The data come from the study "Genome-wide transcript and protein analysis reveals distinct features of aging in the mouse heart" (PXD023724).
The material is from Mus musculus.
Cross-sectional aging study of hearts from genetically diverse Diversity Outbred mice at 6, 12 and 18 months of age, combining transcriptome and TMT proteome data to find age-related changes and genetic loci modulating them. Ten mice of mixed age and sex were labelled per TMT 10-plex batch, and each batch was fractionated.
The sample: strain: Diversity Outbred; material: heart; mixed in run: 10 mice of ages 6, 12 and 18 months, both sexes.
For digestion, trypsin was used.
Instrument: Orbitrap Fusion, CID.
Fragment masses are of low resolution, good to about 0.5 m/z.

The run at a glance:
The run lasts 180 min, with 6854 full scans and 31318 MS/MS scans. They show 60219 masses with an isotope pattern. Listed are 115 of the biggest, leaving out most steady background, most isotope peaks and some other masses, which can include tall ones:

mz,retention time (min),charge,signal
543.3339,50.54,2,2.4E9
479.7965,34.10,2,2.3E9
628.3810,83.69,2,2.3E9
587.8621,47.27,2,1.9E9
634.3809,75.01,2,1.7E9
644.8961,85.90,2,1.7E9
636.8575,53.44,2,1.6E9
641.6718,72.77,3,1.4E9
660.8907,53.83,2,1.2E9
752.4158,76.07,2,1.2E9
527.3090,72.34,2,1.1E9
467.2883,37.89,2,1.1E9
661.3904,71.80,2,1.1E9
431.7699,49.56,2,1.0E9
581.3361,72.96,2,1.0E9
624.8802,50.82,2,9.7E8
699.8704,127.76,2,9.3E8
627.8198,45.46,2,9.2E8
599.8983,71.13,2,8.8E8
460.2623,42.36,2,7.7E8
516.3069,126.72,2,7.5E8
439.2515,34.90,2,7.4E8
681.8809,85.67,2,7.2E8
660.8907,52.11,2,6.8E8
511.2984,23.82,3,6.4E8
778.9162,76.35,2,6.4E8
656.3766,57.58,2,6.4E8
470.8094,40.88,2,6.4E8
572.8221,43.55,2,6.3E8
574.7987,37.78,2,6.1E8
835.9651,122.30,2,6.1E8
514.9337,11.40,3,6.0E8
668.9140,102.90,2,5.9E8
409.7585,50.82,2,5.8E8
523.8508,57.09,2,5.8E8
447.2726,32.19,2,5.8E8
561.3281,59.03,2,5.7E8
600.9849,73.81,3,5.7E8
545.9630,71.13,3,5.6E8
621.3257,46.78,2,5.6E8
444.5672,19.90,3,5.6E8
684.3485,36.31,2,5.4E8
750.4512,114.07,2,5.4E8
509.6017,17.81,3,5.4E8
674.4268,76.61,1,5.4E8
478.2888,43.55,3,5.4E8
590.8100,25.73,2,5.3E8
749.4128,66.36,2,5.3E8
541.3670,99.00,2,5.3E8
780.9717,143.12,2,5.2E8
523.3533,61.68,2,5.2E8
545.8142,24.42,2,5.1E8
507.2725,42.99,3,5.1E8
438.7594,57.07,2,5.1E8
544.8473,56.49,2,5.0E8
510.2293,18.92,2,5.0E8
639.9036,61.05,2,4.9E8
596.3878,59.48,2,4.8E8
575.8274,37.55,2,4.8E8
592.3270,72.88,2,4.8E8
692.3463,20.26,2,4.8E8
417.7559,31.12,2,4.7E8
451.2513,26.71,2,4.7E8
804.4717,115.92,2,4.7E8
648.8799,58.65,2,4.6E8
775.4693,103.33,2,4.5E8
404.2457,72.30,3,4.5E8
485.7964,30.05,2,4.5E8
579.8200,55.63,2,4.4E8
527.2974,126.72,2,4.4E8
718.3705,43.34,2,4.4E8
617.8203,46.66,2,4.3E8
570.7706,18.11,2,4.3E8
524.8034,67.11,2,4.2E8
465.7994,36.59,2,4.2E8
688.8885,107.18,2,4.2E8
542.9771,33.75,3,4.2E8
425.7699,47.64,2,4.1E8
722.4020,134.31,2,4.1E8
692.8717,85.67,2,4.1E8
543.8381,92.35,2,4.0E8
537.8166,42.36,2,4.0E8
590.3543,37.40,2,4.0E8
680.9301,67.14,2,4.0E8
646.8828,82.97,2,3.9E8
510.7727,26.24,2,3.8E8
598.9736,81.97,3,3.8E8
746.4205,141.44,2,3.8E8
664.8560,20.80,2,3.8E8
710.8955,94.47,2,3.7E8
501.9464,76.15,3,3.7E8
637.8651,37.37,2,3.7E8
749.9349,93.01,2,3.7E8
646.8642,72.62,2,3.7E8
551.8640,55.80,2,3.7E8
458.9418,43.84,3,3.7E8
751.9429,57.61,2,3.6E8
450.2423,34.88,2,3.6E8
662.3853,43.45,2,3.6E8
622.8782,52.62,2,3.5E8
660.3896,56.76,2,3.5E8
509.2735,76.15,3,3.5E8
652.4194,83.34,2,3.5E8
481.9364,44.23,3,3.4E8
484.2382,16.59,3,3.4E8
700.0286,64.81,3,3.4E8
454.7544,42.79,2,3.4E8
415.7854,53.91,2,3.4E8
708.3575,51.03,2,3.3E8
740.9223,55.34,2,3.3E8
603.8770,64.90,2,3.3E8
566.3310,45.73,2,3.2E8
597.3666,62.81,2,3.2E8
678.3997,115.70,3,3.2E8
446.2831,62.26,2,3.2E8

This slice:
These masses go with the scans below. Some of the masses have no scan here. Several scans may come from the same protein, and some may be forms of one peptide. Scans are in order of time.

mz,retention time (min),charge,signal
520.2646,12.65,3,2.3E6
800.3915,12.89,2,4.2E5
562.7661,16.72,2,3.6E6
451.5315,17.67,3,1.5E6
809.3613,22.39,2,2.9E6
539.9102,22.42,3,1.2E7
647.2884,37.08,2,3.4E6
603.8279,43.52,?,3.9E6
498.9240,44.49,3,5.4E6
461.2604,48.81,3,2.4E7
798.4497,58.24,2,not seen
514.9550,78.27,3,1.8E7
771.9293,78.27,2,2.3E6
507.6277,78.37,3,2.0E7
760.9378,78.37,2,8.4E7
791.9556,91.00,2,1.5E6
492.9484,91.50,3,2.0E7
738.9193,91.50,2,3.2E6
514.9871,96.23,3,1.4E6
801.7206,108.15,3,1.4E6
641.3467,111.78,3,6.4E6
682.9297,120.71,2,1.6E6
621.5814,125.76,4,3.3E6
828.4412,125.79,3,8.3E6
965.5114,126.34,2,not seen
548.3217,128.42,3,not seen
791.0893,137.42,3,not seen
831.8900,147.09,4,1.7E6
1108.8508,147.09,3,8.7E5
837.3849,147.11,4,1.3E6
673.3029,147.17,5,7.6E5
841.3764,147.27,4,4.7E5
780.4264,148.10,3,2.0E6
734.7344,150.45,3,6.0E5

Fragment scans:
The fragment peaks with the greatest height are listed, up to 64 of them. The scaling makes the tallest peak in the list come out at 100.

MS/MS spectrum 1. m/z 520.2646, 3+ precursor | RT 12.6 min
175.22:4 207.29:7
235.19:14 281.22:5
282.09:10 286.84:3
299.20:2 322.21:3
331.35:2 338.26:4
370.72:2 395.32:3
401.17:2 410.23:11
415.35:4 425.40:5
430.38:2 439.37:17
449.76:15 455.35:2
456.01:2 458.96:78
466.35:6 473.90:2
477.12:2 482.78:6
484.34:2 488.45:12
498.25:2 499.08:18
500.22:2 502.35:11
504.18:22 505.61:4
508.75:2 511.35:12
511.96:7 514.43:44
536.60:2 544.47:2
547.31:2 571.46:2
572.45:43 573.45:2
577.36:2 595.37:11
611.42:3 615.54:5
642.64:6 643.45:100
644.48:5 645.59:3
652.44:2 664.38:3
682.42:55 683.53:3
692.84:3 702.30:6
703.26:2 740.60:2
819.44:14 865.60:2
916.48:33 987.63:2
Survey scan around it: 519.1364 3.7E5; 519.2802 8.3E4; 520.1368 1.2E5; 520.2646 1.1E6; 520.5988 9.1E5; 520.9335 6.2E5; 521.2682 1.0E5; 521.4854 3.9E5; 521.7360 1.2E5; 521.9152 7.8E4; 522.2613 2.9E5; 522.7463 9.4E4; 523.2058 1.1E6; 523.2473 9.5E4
Annotation:
- y(1), 175.22
- y(2), 338.26
- y(3), 466.35
- y(4), 595.37
- y(5), 682.42
- y(6), 819.44
- y(6)²⁺, 410.23
- y(7), 916.48
- y(7)²⁺, 458.96
- b(1), 331.35
- b(3), 572.45
- b(4), 643.45
- b(5), 740.60
- b(6)²⁺, 439.37
- b(7)²⁺, 482.78
- b(9)²⁺, 611.42
- b(10)²⁺, 692.84
- y(4)-H2O, 577.36
- y(5)-H2O, 664.38
- y(7)-H2O²⁺, 449.76
- precursor-H2O³⁺, 514.43
- b(3) M+1, 573.45
- b(4) M+1, 644.48
- y(5) M+1, 683.53
Best hit: [TMT6plex]-TQLAPHSEQM[Dioxidation]R
Match confidence: strong, 90%

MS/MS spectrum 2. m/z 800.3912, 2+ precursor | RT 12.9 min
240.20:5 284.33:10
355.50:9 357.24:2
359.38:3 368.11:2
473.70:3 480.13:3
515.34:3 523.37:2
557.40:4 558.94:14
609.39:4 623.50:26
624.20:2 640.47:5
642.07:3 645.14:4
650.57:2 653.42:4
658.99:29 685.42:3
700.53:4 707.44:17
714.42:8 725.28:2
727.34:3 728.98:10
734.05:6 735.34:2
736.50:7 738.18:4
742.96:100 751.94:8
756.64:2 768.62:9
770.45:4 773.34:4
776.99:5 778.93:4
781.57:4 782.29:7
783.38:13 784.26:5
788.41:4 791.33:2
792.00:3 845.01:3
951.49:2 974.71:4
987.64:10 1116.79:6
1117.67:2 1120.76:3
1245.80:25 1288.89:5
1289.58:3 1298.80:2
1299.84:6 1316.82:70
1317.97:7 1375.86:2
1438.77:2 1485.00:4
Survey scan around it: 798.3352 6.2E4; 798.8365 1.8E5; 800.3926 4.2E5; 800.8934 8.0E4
Annotation:
- y(3), 284.33
- y(4), 355.50
- b(1), 359.38
- b(2), 515.34
- b(7), 987.64
- b(8), 1116.79
- b(8)²⁺, 558.94
- b(9), 1245.80
- b(9)²⁺, 623.50
- b(10), 1316.82
- b(10)²⁺, 658.99
- b(11)²⁺, 707.44
- b(12), 1485.00
- b(12)²⁺, 742.96
- y(8)-H2O, 781.57
- b(10)-H2O, 1298.80
- b(10)-NH3, 1299.84
- a(10), 1288.89
- b(8) M+1, 1117.67
- b(10) M+1, 1317.97
Best hit: [TMT6plex]-ERQASGEEEAPAP
Match confidence: very strong, 99%

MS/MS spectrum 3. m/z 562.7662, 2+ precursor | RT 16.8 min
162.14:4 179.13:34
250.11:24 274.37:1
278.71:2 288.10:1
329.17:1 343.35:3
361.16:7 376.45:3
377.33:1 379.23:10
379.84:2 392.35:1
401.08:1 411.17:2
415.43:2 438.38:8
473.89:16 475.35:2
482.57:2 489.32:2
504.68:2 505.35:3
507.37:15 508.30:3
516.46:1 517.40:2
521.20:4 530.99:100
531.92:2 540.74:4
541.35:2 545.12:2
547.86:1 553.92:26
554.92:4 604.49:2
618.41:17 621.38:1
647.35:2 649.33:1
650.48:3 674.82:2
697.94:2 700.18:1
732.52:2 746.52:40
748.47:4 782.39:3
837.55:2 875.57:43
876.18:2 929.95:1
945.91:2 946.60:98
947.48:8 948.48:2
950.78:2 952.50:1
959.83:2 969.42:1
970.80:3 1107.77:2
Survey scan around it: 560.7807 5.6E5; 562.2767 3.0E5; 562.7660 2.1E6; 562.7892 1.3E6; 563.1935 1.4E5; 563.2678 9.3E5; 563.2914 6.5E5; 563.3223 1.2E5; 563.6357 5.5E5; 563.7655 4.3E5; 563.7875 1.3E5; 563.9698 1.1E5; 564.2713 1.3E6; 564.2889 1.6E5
Annotation:
- y(1), 179.13
- y(2), 250.11
- y(3), 379.23
- y(4), 507.37
- y(6), 748.47
- b(2), 505.35
- b(3), 618.41
- b(4), 746.52
- b(5), 875.57
- b(6), 946.60
- y(1)-NH3, 162.14
- y(3)-H2O, 361.16
- y(4)-H2O, 489.32
- precursor-H2O²⁺, 553.92
- y(4) M+1, 508.30
- b(6) M+1, 947.48
Best hit: [TMT6plex]-M[Oxidation]QLQEAC[Carbamidomethyl]
Match confidence: very strong, 99%

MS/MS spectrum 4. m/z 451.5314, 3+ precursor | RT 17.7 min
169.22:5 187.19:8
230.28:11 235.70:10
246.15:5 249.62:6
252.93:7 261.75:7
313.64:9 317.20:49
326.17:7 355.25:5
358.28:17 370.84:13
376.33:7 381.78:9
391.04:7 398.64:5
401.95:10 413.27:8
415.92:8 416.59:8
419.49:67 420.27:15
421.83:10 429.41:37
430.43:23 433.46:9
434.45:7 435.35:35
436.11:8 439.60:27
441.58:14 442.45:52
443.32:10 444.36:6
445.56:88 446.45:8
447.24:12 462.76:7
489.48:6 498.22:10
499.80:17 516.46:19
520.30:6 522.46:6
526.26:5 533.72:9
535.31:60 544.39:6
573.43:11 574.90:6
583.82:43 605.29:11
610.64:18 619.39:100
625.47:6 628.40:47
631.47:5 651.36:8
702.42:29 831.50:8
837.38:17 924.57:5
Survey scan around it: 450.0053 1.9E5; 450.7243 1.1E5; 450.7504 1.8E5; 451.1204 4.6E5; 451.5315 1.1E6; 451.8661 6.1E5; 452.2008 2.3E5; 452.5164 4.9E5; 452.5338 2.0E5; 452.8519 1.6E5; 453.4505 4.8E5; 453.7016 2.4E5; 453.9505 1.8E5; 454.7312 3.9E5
Compared with scan 2, this peptide measures about 247.20 Da lighter. The peaks in common include that scan's y(4). Shifted by that mass, divided by the ion's charge: that scan's b(9)²⁺ to 499.80 (b(7)²⁺ here), b(10)²⁺ to 535.31 (b(8)²⁺ here), b(11)²⁺ to 583.82 (b(9)²⁺ here), b(12)²⁺ to 619.39 (b(10)²⁺ here).
Annotation:
- y(2), 187.19
- y(4), 355.25
- y(6), 651.36
- y(8), 837.38
- b(1), 358.28
- b(2), 429.41
- b(3), 516.46
- b(4), 573.43
- b(5), 702.42
- b(6), 831.50
- b(6)²⁺, 416.59
- b(7)²⁺, 499.80
- b(8)²⁺, 535.31
- b(9)²⁺, 583.82
- b(10)²⁺, 619.39
- y(2)-H2O, 169.22
- b(8)-H2O²⁺, 526.26
- b(9)-H2O²⁺, 574.90
- precursor-H2O³⁺, 445.56
Best hit: [TMT6plex]-QASGEEEAPAP plus a calcium ion in place of two protons (+37.947 Da), site not determined
Match confidence: strong, 90%

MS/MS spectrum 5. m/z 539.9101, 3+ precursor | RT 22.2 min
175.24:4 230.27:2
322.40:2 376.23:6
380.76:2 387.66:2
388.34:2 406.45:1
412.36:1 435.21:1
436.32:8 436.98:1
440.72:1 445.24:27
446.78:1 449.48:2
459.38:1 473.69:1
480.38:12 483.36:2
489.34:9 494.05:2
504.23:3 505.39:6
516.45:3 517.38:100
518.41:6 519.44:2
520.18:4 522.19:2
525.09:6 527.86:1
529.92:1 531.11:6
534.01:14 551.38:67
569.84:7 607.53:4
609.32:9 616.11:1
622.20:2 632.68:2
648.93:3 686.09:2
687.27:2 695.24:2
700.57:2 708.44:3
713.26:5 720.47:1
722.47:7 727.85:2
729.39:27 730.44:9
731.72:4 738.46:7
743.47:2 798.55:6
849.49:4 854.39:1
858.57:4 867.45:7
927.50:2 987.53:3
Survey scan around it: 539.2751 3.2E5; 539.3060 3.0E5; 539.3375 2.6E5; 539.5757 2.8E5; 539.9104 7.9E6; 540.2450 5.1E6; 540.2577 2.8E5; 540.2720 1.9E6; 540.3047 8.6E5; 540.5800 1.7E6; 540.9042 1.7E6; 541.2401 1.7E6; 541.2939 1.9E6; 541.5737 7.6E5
Annotation:
- y(1), 175.24
- y(2), 322.40
- y(4), 480.38
- y(5), 609.32
- y(6), 738.46
- y(7)²⁺, 445.24
- y(9)²⁺, 551.38
- b(2), 388.34
- b(3), 517.38
- b(5), 729.39
- b(7)²⁺, 505.39
- b(8)²⁺, 569.84
- b(10)²⁺, 648.93
- b(11)²⁺, 722.47
- a(3), 489.34
- precursor-H2O³⁺, 534.01
- b(3) M+1, 518.41
- b(5) M+1, 730.44
Best hit: [TMT6plex]-TGEPDEEEGTFR plus a sodium ion in place of a proton (+21.982 Da), site not determined
Match confidence: strong, 90%

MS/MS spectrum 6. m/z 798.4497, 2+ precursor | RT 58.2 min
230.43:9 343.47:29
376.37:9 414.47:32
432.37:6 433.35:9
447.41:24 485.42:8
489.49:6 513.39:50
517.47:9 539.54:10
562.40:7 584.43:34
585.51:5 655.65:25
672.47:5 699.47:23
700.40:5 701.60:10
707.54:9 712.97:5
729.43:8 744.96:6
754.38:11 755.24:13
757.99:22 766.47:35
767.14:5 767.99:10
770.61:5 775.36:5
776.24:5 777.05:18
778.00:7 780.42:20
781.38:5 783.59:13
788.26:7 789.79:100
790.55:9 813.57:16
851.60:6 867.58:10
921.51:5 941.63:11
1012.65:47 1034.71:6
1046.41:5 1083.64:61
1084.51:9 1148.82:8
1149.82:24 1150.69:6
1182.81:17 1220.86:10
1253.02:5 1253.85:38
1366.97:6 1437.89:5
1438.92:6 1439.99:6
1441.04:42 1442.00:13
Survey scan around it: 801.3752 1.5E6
Annotation:
- y(1), 376.37
- y(2), 539.54
- y(3), 699.47
- y(4), 813.57
- y(5), 941.63
- y(6), 1012.65
- y(7), 1083.64
- y(8), 1182.81
- y(9), 1253.85
- b(1), 343.47
- b(2), 414.47
- b(3), 513.39
- b(4), 584.43
- b(5), 655.65
- b(6), 783.59
- b(9), 1220.86
- a(3), 485.42
- precursor-H2O²⁺, 789.79
- b(4) M+1, 585.51
- y(3) M+1, 700.40
- y(7) M+1, 1084.51
Best hit: [TMT6plex]-IAVAAQNC[Carbamidomethyl]YK[TMT6plex]
Match confidence: very strong, 99%

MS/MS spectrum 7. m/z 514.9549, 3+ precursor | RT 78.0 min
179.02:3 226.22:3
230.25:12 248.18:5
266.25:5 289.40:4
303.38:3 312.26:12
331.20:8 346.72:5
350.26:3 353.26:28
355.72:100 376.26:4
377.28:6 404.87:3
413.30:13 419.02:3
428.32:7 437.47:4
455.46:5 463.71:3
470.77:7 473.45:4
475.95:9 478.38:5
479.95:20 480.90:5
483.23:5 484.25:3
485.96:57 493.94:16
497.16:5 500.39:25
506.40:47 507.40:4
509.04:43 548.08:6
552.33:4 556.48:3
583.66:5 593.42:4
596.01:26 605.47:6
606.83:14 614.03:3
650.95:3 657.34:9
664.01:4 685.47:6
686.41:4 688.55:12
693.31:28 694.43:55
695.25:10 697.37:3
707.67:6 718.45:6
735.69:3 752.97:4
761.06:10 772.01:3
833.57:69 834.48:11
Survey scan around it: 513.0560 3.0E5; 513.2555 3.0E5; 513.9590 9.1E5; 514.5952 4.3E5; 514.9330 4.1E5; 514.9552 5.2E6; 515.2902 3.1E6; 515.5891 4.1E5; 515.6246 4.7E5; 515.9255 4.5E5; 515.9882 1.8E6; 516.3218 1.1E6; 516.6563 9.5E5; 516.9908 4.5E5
Annotation:
- y(3), 331.20
- y(4), 688.55
- y(5)²⁺, 413.30
- b(1), 377.28
- b(2), 506.40
- b(3), 605.47
- b(4), 718.45
- b(6)²⁺, 606.83
- a(2), 478.38
- precursor-H2O³⁺, 509.04
- b(2) M+1, 507.40
Best hit: [TMT6plex]-FEVIDK[TMT6plex]PQS with a sodium ion in place of a proton (+21.982 Da) (unlocalised)
Match confidence: strong, 90%

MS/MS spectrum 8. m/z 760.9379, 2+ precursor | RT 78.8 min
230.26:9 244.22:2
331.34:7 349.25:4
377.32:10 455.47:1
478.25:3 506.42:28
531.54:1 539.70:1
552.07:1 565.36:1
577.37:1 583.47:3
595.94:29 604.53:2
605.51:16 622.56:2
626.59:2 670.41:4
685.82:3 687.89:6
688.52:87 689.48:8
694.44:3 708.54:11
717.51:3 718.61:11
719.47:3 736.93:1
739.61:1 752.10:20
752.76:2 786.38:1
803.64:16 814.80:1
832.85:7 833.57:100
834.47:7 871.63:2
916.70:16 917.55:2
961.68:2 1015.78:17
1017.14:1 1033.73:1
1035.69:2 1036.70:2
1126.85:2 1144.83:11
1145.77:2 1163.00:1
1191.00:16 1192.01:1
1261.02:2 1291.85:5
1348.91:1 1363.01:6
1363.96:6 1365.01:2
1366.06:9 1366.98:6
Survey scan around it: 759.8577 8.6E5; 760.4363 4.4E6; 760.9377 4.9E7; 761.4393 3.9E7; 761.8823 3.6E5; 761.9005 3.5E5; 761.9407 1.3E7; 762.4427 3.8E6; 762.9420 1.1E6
Relative to scan 7, this peptide measures about 21.98 Da lighter. Recurring here: scan 7's b(1), b(2), b(3), b(4), y(3) and y(4). Moved by the same mass, divided by the ion's charge: scan 7's b(6)²⁺ to 595.94.
Annotation:
- y(3), 331.34
- y(4), 688.52
- y(5), 803.64
- y(6), 916.70
- y(7), 1015.78
- y(8), 1144.83
- b(1), 377.32
- b(2), 506.42
- b(3), 605.51
- b(4), 718.61
- b(5), 833.57
- b(6), 1191.00
- b(6)²⁺, 595.94
- b(8)²⁺, 708.54
- y(8)-H2O, 1126.85
- precursor-H2O²⁺, 752.10
- y(4) M+1, 689.48
- b(4) M+1, 719.47
- b(5) M+1, 834.47
- y(6) M+1, 917.55
- y(8) M+1, 1145.77
- b(6) M+1, 1192.01
Best hit: [TMT6plex]-FEVIDK[TMT6plex]PQS
Match confidence: very strong, 99%

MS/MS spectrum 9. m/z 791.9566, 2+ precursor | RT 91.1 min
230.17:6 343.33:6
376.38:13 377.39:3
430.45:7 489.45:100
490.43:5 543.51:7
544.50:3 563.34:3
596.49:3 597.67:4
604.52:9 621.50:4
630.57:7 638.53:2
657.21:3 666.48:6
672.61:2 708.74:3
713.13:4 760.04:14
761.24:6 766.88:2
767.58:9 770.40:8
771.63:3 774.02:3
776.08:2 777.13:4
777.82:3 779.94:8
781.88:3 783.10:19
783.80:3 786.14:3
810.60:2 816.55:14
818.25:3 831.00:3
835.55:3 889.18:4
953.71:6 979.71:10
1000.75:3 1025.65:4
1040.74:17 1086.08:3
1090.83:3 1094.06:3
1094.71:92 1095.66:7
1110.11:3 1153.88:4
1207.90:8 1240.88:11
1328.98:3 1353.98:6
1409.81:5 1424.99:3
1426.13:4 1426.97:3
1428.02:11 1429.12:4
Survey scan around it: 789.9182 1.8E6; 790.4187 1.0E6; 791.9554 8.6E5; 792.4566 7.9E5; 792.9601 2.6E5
Annotation:
- y(1), 376.38
- y(2), 489.45
- y(3), 604.52
- y(4), 767.58
- y(6), 953.71
- y(7), 1040.74
- y(8), 1153.88
- y(9), 1240.88
- b(1), 343.33
- b(2), 430.45
- b(3), 543.51
- b(4), 630.57
- b(6), 816.55
- b(7), 979.71
- b(8), 1094.71
- b(9), 1207.90
- precursor-H2O²⁺, 783.10
- y(1) M+1, 377.39
- y(2) M+1, 490.43
- b(3) M+1, 544.50
- b(8) M+1, 1095.66
Best hit: [TMT6plex]-LSISGEYN[Deamidated]LK[TMT6plex]
Match confidence: very strong, 99%

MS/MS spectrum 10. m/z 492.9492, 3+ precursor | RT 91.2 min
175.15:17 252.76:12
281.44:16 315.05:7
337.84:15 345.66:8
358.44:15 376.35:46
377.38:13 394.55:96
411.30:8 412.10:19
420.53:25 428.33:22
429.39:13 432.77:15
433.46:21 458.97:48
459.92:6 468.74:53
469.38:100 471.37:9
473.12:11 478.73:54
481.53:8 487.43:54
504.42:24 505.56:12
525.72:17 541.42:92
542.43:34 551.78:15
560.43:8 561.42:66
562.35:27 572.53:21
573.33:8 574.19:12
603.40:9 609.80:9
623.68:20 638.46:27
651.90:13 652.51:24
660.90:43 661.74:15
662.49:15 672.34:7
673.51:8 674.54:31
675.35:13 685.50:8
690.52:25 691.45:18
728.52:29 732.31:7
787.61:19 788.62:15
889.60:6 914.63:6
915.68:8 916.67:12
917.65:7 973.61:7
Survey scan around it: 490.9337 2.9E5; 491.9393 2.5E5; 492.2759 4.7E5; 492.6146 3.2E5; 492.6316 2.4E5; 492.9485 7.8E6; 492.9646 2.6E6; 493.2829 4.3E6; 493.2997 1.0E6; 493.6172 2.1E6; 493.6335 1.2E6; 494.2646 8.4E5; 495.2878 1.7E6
Annotation:
- y(1), 376.35
- y(2), 504.42
- y(2)²⁺, 252.76
- y(3), 561.42
- y(4), 674.54
- y(4)²⁺, 337.84
- y(5), 787.61
- y(5)²⁺, 394.55
- y(6), 916.67
- b(4), 690.52
- b(4)²⁺, 345.66
- b(7), 973.61
- b(2)-H2O, 428.33
- b(4)-H2O, 672.34
- y(3)²⁺ or b(3)²⁺, 281.44
- y(6)²⁺ or b(6)²⁺, 458.97
- y(1) M+1, 377.38
- y(3) M+1, 562.35
- y(4) M+1, 675.35
- y(6) M+1, 917.65
Best hit: [TMT6plex]-ESDELIGQK[TMT6plex]
Match confidence: strong, 90%

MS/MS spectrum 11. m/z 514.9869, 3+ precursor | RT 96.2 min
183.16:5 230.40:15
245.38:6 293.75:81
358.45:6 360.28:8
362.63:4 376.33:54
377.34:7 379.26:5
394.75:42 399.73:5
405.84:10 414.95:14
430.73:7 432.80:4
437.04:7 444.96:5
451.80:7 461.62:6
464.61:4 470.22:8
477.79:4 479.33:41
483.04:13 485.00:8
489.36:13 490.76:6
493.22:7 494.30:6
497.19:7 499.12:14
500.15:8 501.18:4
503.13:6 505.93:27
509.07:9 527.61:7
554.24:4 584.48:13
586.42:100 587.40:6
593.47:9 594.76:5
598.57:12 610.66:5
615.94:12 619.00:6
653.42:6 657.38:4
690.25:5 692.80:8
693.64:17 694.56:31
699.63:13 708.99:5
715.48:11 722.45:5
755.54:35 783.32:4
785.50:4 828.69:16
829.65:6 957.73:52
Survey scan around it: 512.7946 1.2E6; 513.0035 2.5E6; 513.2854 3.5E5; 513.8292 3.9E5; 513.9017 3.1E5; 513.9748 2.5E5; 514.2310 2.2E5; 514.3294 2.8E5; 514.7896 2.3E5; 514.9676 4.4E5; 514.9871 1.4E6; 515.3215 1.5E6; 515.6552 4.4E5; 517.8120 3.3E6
Annotation:
- y(1), 376.33
- y(2), 489.36
- y(3), 586.42
- y(3)²⁺, 293.75
- y(4), 715.48
- y(7)²⁺, 509.07
- b(3), 527.61
- b(4), 598.57
- b(5), 699.63
- b(6), 828.69
- b(6)²⁺, 414.95
- b(7), 957.73
- b(7)²⁺, 479.33
- b(9)²⁺, 584.48
- b(6)-H2O²⁺, 405.84
- y(1) M+1, 377.34
- y(3) M+1, 587.40
- b(6) M+1, 829.65
Best hit: [TMT6plex]-LALATEEPIK[TMT6plex]
Match confidence: very strong, 99%

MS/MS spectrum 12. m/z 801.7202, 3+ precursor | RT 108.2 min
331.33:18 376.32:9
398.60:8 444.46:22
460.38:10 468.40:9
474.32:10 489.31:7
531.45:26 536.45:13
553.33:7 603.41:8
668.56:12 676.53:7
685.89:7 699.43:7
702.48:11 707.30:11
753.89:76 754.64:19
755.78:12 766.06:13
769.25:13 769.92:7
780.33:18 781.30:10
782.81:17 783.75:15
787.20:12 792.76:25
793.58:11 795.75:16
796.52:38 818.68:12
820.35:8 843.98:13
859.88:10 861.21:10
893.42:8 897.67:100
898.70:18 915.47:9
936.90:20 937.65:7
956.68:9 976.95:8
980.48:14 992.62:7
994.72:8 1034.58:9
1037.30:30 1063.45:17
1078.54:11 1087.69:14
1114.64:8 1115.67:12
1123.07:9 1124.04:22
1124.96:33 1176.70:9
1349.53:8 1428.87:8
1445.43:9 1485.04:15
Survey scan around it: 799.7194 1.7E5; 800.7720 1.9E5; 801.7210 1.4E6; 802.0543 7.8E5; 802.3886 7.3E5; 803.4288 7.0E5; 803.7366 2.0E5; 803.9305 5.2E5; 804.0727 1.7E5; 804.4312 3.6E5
Annotation:
- y(1), 376.32
- y(2), 536.45
- y(3), 699.43
- y(4), 796.52
- y(5), 897.67
- y(6), 1034.58
- y(12)²⁺, 859.88
- y(14)²⁺, 936.90
- y(15)²⁺, 980.48
- y(16)²⁺, 1037.30
- b(1), 331.33
- b(2), 444.46
- b(3), 531.45
- b(12)²⁺, 753.89
- b(14)-H2O²⁺, 843.98
- y(5) M+1, 898.70
Best hit: [TMT6plex]-TLSPGDSFSTFDTPYC[Carbamidomethyl]K[TMT6plex] plus a sodium ion in place of a proton (+21.982 Da), site not determined
Match confidence: strong, 90%

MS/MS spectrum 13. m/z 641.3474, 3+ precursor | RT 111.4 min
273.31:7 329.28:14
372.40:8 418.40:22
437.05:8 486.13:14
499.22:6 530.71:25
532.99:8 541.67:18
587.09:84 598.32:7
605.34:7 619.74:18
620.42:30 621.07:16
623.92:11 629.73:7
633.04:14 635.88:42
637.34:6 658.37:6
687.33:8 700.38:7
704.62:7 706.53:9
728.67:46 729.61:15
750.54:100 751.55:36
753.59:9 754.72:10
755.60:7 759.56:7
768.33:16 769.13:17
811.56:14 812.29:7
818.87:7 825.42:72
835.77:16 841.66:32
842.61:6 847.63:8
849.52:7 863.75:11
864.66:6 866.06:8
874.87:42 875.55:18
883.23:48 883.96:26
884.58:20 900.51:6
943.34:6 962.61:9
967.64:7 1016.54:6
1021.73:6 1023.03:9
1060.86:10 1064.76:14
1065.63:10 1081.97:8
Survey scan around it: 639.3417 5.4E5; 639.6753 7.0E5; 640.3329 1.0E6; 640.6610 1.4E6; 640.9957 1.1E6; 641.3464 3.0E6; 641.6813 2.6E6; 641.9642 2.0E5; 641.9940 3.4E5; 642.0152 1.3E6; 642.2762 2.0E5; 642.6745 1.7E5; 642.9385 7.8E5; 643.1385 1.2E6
Annotation:
- y(5), 637.34
- y(6), 750.54
- y(9)²⁺, 541.67
- y(15)²⁺, 811.56
- b(2), 372.40
- b(6), 728.67
- b(7), 841.66
- b(10)²⁺, 587.09
- b(14)²⁺, 825.42
- b(15)²⁺, 874.87
- y(5)-NH3, 620.42
- y(8)-NH3, 967.64
- b(13)-H2O²⁺, 759.56
- a(1), 273.31
- b(6) M+1, 729.61
- y(6) M+1, 751.55
- b(7) M+1, 842.61
Best hit: [TMT6plex]-AANNGALPPDLSYIVR with a sodium ion in place of a proton (+21.982 Da) (unlocalised)
Match confidence: strong, 90%

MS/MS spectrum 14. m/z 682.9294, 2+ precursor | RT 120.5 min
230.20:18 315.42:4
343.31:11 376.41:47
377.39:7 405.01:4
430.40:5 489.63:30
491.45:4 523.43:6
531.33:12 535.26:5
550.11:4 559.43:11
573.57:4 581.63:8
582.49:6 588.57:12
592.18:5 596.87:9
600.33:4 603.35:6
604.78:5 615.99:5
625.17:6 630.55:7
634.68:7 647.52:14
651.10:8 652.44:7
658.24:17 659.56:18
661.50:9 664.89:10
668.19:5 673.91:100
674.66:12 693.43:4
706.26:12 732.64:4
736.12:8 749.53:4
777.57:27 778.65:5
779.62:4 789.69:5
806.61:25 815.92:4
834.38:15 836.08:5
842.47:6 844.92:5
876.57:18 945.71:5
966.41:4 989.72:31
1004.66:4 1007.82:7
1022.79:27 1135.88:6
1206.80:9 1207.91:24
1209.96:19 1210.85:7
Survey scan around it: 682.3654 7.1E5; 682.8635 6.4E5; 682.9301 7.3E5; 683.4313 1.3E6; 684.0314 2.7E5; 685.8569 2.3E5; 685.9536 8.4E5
Annotation:
- y(1), 376.41
- y(2), 489.63
- y(3), 588.57
- y(4), 659.56
- y(5), 806.61
- y(7), 1022.79
- b(1), 343.31
- b(2), 430.40
- b(3), 559.43
- b(5), 777.57
- b(6), 876.57
- b(7), 989.72
- y(5)-NH3, 789.69
- y(7)-H2O, 1004.66
- a(1), 315.42
- a(3), 531.33
- a(5), 749.53
- precursor-H2O²⁺, 673.91
- y(1) M+1, 377.39
- b(5) M+1, 778.65
Best hit: [TMT6plex]-LSEFAVLK[TMT6plex]
Match confidence: very strong, 99%

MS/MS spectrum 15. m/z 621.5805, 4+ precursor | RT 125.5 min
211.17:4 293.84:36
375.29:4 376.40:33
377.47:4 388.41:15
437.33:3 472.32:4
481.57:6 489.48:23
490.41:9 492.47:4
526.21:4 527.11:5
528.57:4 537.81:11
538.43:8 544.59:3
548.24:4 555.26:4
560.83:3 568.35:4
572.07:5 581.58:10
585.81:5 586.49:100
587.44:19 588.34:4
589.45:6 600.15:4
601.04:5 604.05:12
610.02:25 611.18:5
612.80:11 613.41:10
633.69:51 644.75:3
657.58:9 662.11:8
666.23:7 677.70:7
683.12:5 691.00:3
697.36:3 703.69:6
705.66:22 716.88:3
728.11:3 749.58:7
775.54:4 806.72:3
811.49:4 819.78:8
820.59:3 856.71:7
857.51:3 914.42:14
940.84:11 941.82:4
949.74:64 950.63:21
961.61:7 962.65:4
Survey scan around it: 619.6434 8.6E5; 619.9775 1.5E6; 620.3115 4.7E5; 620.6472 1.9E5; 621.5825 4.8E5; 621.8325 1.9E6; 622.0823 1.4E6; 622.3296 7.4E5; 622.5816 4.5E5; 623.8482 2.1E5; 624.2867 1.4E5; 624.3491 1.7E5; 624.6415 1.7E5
Annotation:
- y(1), 376.40
- y(2), 489.48
- y(3), 586.49
- y(3)²⁺, 293.84
- y(4), 657.58
- y(9)²⁺, 633.69
- y(10)²⁺, 662.11
- y(11)²⁺, 705.66
- y(13)²⁺, 819.78
- b(5), 775.54
- b(5)²⁺, 388.41
- b(7), 961.61
- b(9)²⁺, 581.58
- b(10)²⁺, 610.02
- b(15)²⁺, 914.42
- b(16)²⁺, 949.74
- y(16)²⁺ or b(16)-H2O²⁺, 940.84
- y(1) M+1, 377.47
- b(7) M+1, 962.65
Best hit: [TMT6plex]-IFNNGADLSGITEENAPLK[TMT6plex], carrying a sodium ion in place of a proton (+21.982 Da) at an undetermined site
Match confidence: strong, 90%

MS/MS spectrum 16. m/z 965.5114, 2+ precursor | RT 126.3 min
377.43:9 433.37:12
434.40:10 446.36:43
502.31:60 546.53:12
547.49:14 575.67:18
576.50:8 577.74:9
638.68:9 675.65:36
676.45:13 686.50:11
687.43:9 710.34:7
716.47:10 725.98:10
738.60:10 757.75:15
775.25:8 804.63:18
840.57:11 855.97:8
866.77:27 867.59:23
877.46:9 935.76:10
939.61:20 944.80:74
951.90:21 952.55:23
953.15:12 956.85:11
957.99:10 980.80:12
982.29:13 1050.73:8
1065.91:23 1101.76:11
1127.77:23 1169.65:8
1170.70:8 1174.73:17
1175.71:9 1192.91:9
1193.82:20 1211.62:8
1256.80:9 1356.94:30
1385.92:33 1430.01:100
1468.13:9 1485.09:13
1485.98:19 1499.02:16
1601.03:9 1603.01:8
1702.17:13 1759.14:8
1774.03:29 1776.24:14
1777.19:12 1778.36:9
Annotation:
- y(2), 433.37
- y(3), 546.53
- y(4), 675.65
- y(5), 804.63
- y(6), 951.90
- y(8), 1192.91
- y(10), 1485.09
- b(2), 446.36
- b(3), 575.67
- b(4), 738.60
- b(5), 866.77
- a(3), 547.49
- a(9), 1356.94
- precursor-H2O²⁺, 956.85
- b(3) M+1, 576.50
- y(4) M+1, 676.45
Best hit: [TMT6plex]-TDEYQLFEELGK[TMT6plex]
Match confidence: very strong, 99%

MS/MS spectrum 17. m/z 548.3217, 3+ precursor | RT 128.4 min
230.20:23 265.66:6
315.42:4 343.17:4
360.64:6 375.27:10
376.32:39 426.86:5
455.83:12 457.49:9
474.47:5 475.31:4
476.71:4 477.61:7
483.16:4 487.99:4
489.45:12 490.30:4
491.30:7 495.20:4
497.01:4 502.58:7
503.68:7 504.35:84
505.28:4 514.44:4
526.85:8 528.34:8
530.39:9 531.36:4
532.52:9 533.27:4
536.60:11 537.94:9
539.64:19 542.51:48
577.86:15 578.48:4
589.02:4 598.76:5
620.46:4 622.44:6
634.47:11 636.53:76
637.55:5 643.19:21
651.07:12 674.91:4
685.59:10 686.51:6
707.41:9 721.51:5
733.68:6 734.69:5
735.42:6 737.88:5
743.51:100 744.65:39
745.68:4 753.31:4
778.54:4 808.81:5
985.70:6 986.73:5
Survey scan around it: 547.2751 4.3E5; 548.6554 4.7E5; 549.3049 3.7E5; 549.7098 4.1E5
Annotation:
- y(1), 376.32
- y(2), 489.45
- y(3), 636.53
- y(10)²⁺, 651.07
- b(2), 457.49
- b(8)²⁺, 504.35
- b(9)²⁺, 577.86
- b(10)²⁺, 634.47
- y(8)-H2O²⁺, 528.34
- a(1), 315.42
- y(2) M+1, 490.30
- y(3) M+1, 637.55
Best hit: [TMT6plex]-LNLGVSGDFIK[TMT6plex] + a sodium ion in place of a proton (+21.982 Da) (site open)
Match confidence: strong, 90%

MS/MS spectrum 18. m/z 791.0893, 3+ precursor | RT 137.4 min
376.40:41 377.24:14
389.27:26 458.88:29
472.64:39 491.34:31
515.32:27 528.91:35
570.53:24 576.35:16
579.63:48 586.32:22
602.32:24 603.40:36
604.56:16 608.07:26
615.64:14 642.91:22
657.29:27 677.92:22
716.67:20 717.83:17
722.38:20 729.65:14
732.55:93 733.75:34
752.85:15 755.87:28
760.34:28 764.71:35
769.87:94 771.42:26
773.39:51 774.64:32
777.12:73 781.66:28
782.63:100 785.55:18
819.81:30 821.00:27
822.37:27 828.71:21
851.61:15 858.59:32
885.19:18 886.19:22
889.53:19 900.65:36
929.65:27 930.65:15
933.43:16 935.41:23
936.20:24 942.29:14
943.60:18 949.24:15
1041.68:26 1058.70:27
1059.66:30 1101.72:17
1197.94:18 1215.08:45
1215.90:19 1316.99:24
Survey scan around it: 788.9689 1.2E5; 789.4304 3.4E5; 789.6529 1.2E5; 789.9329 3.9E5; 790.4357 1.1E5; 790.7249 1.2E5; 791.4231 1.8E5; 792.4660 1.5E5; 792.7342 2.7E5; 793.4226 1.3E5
Annotation:
- y(5), 615.64
- y(6), 729.65
- y(7), 858.59
- y(8), 929.65
- y(9), 1058.70
- b(3), 732.55
- b(5), 943.60
- b(5)²⁺, 472.64
- b(6)²⁺, 528.91
- b(12)²⁺, 822.37
- y(10)²⁺ or b(7)²⁺, 579.63
- y(11)²⁺ or b(8)²⁺, 608.07
- y(11) or b(8), 1215.08
- precursor-H2O³⁺, 785.55
- y(8) M+1, 930.65
Best hit: [TMT6plex]-W[Dioxidation]FHPNITGVEAENLLLTR
Match confidence: strong, 85%

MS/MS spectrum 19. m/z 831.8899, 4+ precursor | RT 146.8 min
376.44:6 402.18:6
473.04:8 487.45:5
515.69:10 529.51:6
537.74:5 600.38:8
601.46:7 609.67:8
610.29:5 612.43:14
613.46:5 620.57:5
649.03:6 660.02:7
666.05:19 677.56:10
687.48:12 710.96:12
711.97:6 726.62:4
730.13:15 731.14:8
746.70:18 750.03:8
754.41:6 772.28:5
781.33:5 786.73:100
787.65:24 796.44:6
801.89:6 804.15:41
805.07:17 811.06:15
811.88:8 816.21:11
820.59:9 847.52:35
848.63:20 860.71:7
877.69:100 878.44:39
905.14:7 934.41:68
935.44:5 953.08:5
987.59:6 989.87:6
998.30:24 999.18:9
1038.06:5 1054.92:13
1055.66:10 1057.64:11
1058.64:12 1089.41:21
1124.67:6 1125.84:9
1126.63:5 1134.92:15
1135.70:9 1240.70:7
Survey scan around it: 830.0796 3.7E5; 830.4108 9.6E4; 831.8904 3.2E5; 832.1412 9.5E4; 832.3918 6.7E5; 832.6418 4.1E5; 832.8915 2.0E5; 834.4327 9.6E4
Annotation:
- y(12)²⁺, 710.96
- y(13)²⁺, 746.70
- y(14)²⁺, 804.15
- y(15)²⁺, 877.69
- y(16)²⁺, 934.41
- y(17)²⁺, 998.30
- y(18)²⁺, 1054.92
- y(19)²⁺, 1134.92
- b(2), 487.45
- b(3), 600.38
- b(4), 687.48
- b(5), 847.52
- b(7), 1057.64
- b(10)²⁺, 730.13
- b(11)²⁺, 786.73
- b(14)²⁺, 953.08
- y(17)³⁺ or b(9)²⁺, 666.05
- b(5) M+1, 848.63
Best hit: [TMT6plex]-QELSC[Carbamidomethyl]PLC[Carbamidomethyl]LQLFDAPVTAEC[Carbamidomethyl]GHSFC[Carbamidomethyl]R
Match confidence: very strong, 99%

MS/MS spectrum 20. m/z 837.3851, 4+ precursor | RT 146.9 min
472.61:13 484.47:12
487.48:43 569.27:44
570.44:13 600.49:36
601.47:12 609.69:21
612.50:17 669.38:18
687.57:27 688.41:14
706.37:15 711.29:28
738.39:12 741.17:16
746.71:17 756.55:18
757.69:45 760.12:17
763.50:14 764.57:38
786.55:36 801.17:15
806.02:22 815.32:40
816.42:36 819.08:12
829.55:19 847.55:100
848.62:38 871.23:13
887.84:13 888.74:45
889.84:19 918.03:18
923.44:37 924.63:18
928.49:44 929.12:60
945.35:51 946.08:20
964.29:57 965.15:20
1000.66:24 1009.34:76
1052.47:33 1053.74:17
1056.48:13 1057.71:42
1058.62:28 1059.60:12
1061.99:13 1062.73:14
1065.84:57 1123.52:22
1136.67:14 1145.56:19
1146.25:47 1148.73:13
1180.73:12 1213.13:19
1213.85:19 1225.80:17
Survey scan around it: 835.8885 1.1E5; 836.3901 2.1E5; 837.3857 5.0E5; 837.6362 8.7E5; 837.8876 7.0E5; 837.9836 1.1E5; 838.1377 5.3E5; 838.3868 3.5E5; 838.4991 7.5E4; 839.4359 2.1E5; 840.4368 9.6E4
Against scan 19, the neutral mass is about 21.98 Da heavier. The peaks in common include that scan's b(2), b(3), b(4), b(5), b(7) and y(13)²⁺. Shifted by that mass, divided by the ion's charge: that scan's b(14)²⁺ to 964.29, y(14)²⁺ to 815.32, y(15)²⁺ to 888.74, y(16)²⁺ to 945.35, y(17)²⁺ to 1009.34.
Annotation:
- y(4), 569.27
- y(5), 706.37
- y(6), 763.50
- y(7), 923.44
- y(8), 1052.47
- y(9), 1123.52
- y(13)²⁺, 746.71
- y(14)²⁺, 815.32
- y(15)²⁺, 888.74
- y(16)²⁺, 945.35
- y(17)²⁺, 1009.34
- y(18)²⁺, 1065.84
- y(19)²⁺, 1145.56
- b(2), 487.48
- b(3), 600.49
- b(4), 687.57
- b(5), 847.55
- b(7), 1057.71
- b(13)²⁺, 928.49
- b(14)²⁺, 964.29
- b(5)-H2O, 829.55
- y(4) M+1, 570.44
- b(3) M+1, 601.47
- b(5) M+1, 848.62
- y(7) M+1, 924.63
- b(7) M+1, 1058.62
Best hit: [TMT6plex]-QELSC[Carbamidomethyl]PLC[Carbamidomethyl]LQLFDAPVTAEC[Carbamidomethyl]GHSFC[Carbamidomethyl]R + a sodium ion in place of a proton (+21.982 Da) (site open)
Match confidence: strong, 90%

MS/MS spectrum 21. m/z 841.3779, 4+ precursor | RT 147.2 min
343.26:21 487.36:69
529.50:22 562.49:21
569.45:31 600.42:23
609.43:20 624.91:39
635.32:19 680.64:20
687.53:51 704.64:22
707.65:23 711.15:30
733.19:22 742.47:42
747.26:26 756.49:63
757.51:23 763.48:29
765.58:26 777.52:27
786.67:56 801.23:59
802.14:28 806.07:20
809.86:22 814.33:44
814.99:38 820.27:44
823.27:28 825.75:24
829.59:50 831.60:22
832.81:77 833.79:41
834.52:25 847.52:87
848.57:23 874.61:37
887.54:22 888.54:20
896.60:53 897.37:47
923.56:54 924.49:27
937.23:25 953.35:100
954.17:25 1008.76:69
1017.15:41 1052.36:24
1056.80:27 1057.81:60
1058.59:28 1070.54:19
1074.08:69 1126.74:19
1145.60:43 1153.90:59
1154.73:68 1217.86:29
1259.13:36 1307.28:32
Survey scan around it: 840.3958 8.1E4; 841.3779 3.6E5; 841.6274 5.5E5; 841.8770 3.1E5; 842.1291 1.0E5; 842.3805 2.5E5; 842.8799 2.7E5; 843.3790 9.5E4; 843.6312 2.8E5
Compared with scan 19, this peptide measures about 37.95 Da heavier. The peaks in common include that scan's b(2), b(3), b(4), b(5), b(7) and y(12)²⁺. Shifted by that mass, divided by the ion's charge: that scan's y(14)²⁺ to 823.27, y(15)²⁺ to 896.60, y(16)²⁺ to 953.35, y(17)²⁺ to 1017.15, y(19)²⁺ to 1153.90.
Annotation:
- y(4), 569.45
- y(6), 763.48
- y(7), 923.56
- y(9)²⁺, 562.49
- y(12)²⁺, 711.15
- y(14)²⁺, 823.27
- y(15)²⁺, 896.60
- y(16)²⁺, 953.35
- y(17)²⁺, 1017.15
- y(19)²⁺, 1153.90
- b(2), 487.36
- b(3), 600.42
- b(4), 687.53
- b(5), 847.52
- b(7), 1057.81
- b(7)²⁺, 529.50
- b(8)²⁺, 609.43
- b(5) M+1, 848.57
- y(7) M+1, 924.49
Best hit: [TMT6plex]-QELSC[Carbamidomethyl]PLC[Carbamidomethyl]LQLFDAPVTAEC[Carbamidomethyl]GHSFC[Carbamidomethyl]R with a potassium ion in place of a proton (+37.956 Da); the site is not settled
Match confidence: strong, 90%

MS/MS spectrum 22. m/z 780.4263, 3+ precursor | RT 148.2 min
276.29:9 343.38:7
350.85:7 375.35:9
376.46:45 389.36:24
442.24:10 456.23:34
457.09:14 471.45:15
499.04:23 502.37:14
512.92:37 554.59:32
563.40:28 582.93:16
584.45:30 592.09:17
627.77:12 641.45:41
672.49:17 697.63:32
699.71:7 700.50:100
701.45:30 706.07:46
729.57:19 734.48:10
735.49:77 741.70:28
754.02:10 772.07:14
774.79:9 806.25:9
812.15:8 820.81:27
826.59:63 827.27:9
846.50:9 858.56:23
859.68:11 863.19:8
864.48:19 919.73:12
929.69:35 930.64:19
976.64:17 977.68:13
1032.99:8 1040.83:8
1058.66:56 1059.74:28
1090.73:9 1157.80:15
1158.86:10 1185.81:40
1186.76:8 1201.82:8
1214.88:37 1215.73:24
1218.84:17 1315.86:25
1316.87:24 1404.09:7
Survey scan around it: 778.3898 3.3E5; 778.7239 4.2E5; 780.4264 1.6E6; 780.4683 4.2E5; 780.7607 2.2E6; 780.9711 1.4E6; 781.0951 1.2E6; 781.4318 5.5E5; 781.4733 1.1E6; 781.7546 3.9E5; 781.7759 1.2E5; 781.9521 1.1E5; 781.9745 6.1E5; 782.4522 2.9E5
Relative to scan 18, the neutral mass is about 31.99 Da lighter. Recurring here: that scan's y(6), y(7), y(8) and y(9). Shifted by that mass, divided by the ion's charge: scan 18's b(3) to 700.50, b(5)²⁺ to 456.23, b(6)²⁺ to 512.92, b(12)²⁺ to 806.25.
Annotation:
- y(2), 276.29
- y(3), 389.36
- y(4), 502.37
- y(6), 729.57
- y(7), 858.56
- y(8), 929.69
- y(9), 1058.66
- y(10), 1157.80
- y(11), 1214.88
- y(12), 1315.86
- y(14)²⁺, 772.07
- y(15)²⁺, 820.81
- b(2), 563.40
- b(3), 700.50
- b(3)²⁺, 350.85
- b(5)²⁺, 456.23
- b(6)²⁺, 512.92
- b(8)²⁺, 592.09
- b(9)²⁺, 641.45
- b(10)²⁺, 706.07
- b(11)²⁺, 741.70
- b(12)²⁺, 806.25
- b(13)²⁺, 863.19
- b(14)²⁺, 919.73
- b(16)²⁺, 1032.99
- y(9)-H2O, 1040.83
- a(3), 672.49
- precursor-H2O³⁺, 774.79
- b(3) M+1, 701.45
- y(7) M+1, 859.68
- y(8) M+1, 930.64
- y(9) M+1, 1059.74
- y(10) M+1, 1158.86
- y(11) M+1, 1215.73
- y(12) M+1, 1316.87
Best hit: [TMT6plex]-WFHPNITGVEAENLLLTR
Match confidence: very strong, 99%

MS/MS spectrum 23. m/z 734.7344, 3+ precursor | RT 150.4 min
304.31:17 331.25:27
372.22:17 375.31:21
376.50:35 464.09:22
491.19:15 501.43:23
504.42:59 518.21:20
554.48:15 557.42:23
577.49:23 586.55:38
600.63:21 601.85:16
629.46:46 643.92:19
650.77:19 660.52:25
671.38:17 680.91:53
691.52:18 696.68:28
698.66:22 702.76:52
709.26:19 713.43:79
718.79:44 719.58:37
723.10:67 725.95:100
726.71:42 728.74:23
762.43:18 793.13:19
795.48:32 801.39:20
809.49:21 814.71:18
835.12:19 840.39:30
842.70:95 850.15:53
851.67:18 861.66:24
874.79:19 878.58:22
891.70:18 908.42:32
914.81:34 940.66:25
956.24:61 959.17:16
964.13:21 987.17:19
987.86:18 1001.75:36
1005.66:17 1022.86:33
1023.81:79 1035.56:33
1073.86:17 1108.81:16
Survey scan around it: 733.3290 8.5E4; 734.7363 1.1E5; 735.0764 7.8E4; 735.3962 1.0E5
Annotation:
- y(3), 375.31
- y(4), 504.42
- y(11)²⁺, 680.91
- y(14)²⁺, 851.67
- b(1), 331.25
- b(3), 501.43
- b(4), 600.63
- b(5), 713.43
- b(6), 842.70
- b(8)²⁺, 554.48
- b(10)²⁺, 660.52
- b(13)²⁺, 850.15
- b(14)²⁺, 914.81
- b(16)-H2O²⁺, 1005.66
Best hit: [TMT6plex]-TVAVLEHQLVEVEETVR + a sodium ion in place of a proton (+21.982 Da) (site open)
Match confidence: strong, 90%

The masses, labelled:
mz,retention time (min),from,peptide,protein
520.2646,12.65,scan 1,[TMT6plex]-TQLAPHSEQM[Dioxidation]R,Apoa1
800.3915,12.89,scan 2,[TMT6plex]-ERQASGEEEAPAP,Spg7
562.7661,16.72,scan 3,[TMT6plex]-M[Oxidation]QLQEAC[Carbamidomethyl],Trim72
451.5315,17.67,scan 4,"[TMT6plex]-QASGEEEAPAP, carrying a calcium ion in place of two protons (+37.947 Da) at an undetermined site",Spg7
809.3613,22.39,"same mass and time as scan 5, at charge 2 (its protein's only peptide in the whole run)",[TMT6plex]-TGEPDEEEGTFR with a sodium ion in place of a proton (+21.982 Da) (unlocalised),Fxyd1 (rests on one peptide)
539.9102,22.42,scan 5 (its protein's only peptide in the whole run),[TMT6plex]-TGEPDEEEGTFR with a sodium ion in place of a proton (+21.982 Da); the site is not settled,Fxyd1 (rests on one peptide)
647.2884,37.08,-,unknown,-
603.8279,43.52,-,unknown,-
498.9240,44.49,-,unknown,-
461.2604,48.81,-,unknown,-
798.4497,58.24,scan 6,[TMT6plex]-IAVAAQNC[Carbamidomethyl]YK[TMT6plex],Tpi1
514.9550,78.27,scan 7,[TMT6plex]-FEVIDK[TMT6plex]PQS with a sodium ion in place of a proton (+21.982 Da); the site is not settled,Atp5pf
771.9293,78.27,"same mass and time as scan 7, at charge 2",[TMT6plex]-FEVIDK[TMT6plex]PQS with a sodium ion in place of a proton (+21.982 Da) (unlocalised),Atp5pf
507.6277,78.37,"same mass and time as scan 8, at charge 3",[TMT6plex]-FEVIDK[TMT6plex]PQS,Atp5pf
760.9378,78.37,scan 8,[TMT6plex]-FEVIDK[TMT6plex]PQS,Atp5pf
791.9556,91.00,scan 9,[TMT6plex]-LSISGEYN[Deamidated]LK[TMT6plex],Serpina1a (or a close relative)
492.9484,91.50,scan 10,[TMT6plex]-ESDELIGQK[TMT6plex],Tpi1
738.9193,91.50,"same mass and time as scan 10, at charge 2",[TMT6plex]-ESDELIGQK[TMT6plex],Tpi1
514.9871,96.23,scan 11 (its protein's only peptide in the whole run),[TMT6plex]-LALATEEPIK[TMT6plex],Enpp3 (rests on one peptide)
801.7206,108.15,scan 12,[TMT6plex]-TLSPGDSFSTFDTPYC[Carbamidomethyl]K[TMT6plex] + a sodium ion in place of a proton (+21.982 Da) (site open),Nit2
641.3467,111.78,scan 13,[TMT6plex]-AANNGALPPDLSYIVR with a sodium ion in place of a proton (+21.982 Da); the site is not settled,Cyc1
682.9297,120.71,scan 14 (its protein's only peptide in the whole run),[TMT6plex]-LSEFAVLK[TMT6plex],Syne1 (rests on one peptide)
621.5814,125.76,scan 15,"[TMT6plex]-IFNNGADLSGITEENAPLK[TMT6plex] and a sodium ion in place of a proton (+21.982 Da), position not fixed by the fragments",Serpina1a (or a close relative)
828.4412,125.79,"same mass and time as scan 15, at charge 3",[TMT6plex]-IFNNGADLSGITEENAPLK[TMT6plex] with a sodium ion in place of a proton (+21.982 Da); the site is not settled,Serpina1a (or a close relative)
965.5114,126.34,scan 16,[TMT6plex]-TDEYQLFEELGK[TMT6plex],Camk2d
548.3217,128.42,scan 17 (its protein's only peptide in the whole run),[TMT6plex]-LNLGVSGDFIK[TMT6plex] with a sodium ion in place of a proton (+21.982 Da); the site is not settled,Yipf4 (rests on one peptide)
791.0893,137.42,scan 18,[TMT6plex]-W[Dioxidation]FHPNITGVEAENLLLTR,Ptpn11 (or a close relative)
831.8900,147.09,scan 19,[TMT6plex]-QELSC[Carbamidomethyl]PLC[Carbamidomethyl]LQLFDAPVTAEC[Carbamidomethyl]GHSFC[Carbamidomethyl]R,Trim72
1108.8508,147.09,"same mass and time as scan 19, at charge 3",[TMT6plex]-QELSC[Carbamidomethyl]PLC[Carbamidomethyl]LQLFDAPVTAEC[Carbamidomethyl]GHSFC[Carbamidomethyl]R,Trim72
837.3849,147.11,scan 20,[TMT6plex]-QELSC[Carbamidomethyl]PLC[Carbamidomethyl]LQLFDAPVTAEC[Carbamidomethyl]GHSFC[Carbamidomethyl]R with a sodium ion in place of a proton (+21.982 Da) (unlocalised),Trim72
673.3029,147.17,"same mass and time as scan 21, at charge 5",[TMT6plex]-QELSC[Carbamidomethyl]PLC[Carbamidomethyl]LQLFDAPVTAEC[Carbamidomethyl]GHSFC[Carbamidomethyl]R + a potassium ion in place of a proton (+37.956 Da) (site open),Trim72
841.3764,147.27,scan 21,[TMT6plex]-QELSC[Carbamidomethyl]PLC[Carbamidomethyl]LQLFDAPVTAEC[Carbamidomethyl]GHSFC[Carbamidomethyl]R with a potassium ion in place of a proton (+37.956 Da); the site is not settled,Trim72
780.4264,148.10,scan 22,[TMT6plex]-WFHPNITGVEAENLLLTR,Ptpn11 (or a close relative)
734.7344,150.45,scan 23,[TMT6plex]-TVAVLEHQLVEVEETVR with a sodium ion in place of a proton (+21.982 Da) (unlocalised),Trim72

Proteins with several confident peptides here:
- Scans 2 and 4: 2 peptides of Mitochondrial inner membrane m-AAA protease component paraplegin (Spg7, Q3ULF4). These scans cover residues 769-781 of its 781 residues.
- Scans 3, 19, 20, 21 and 23: 3 peptides of Tripartite motif-containing protein 72 (Trim72, Q1XH17). These scans cover residues 10-35, 138-144 and 150-166 of its 477 residues.
- Scans 6 and 10: 2 peptides of Triosephosphate isomerase (Tpi1, P17751). These scans cover residues 60-69 and 105-113 of its 249 residues.
- Scans 9 and 15: 2 peptides of Alpha-1-antitrypsin 1-1 (Serpina1a, P07758). These scans cover residues 309-318 and 329-347 of its 413 residues. Each could also come from a close relative.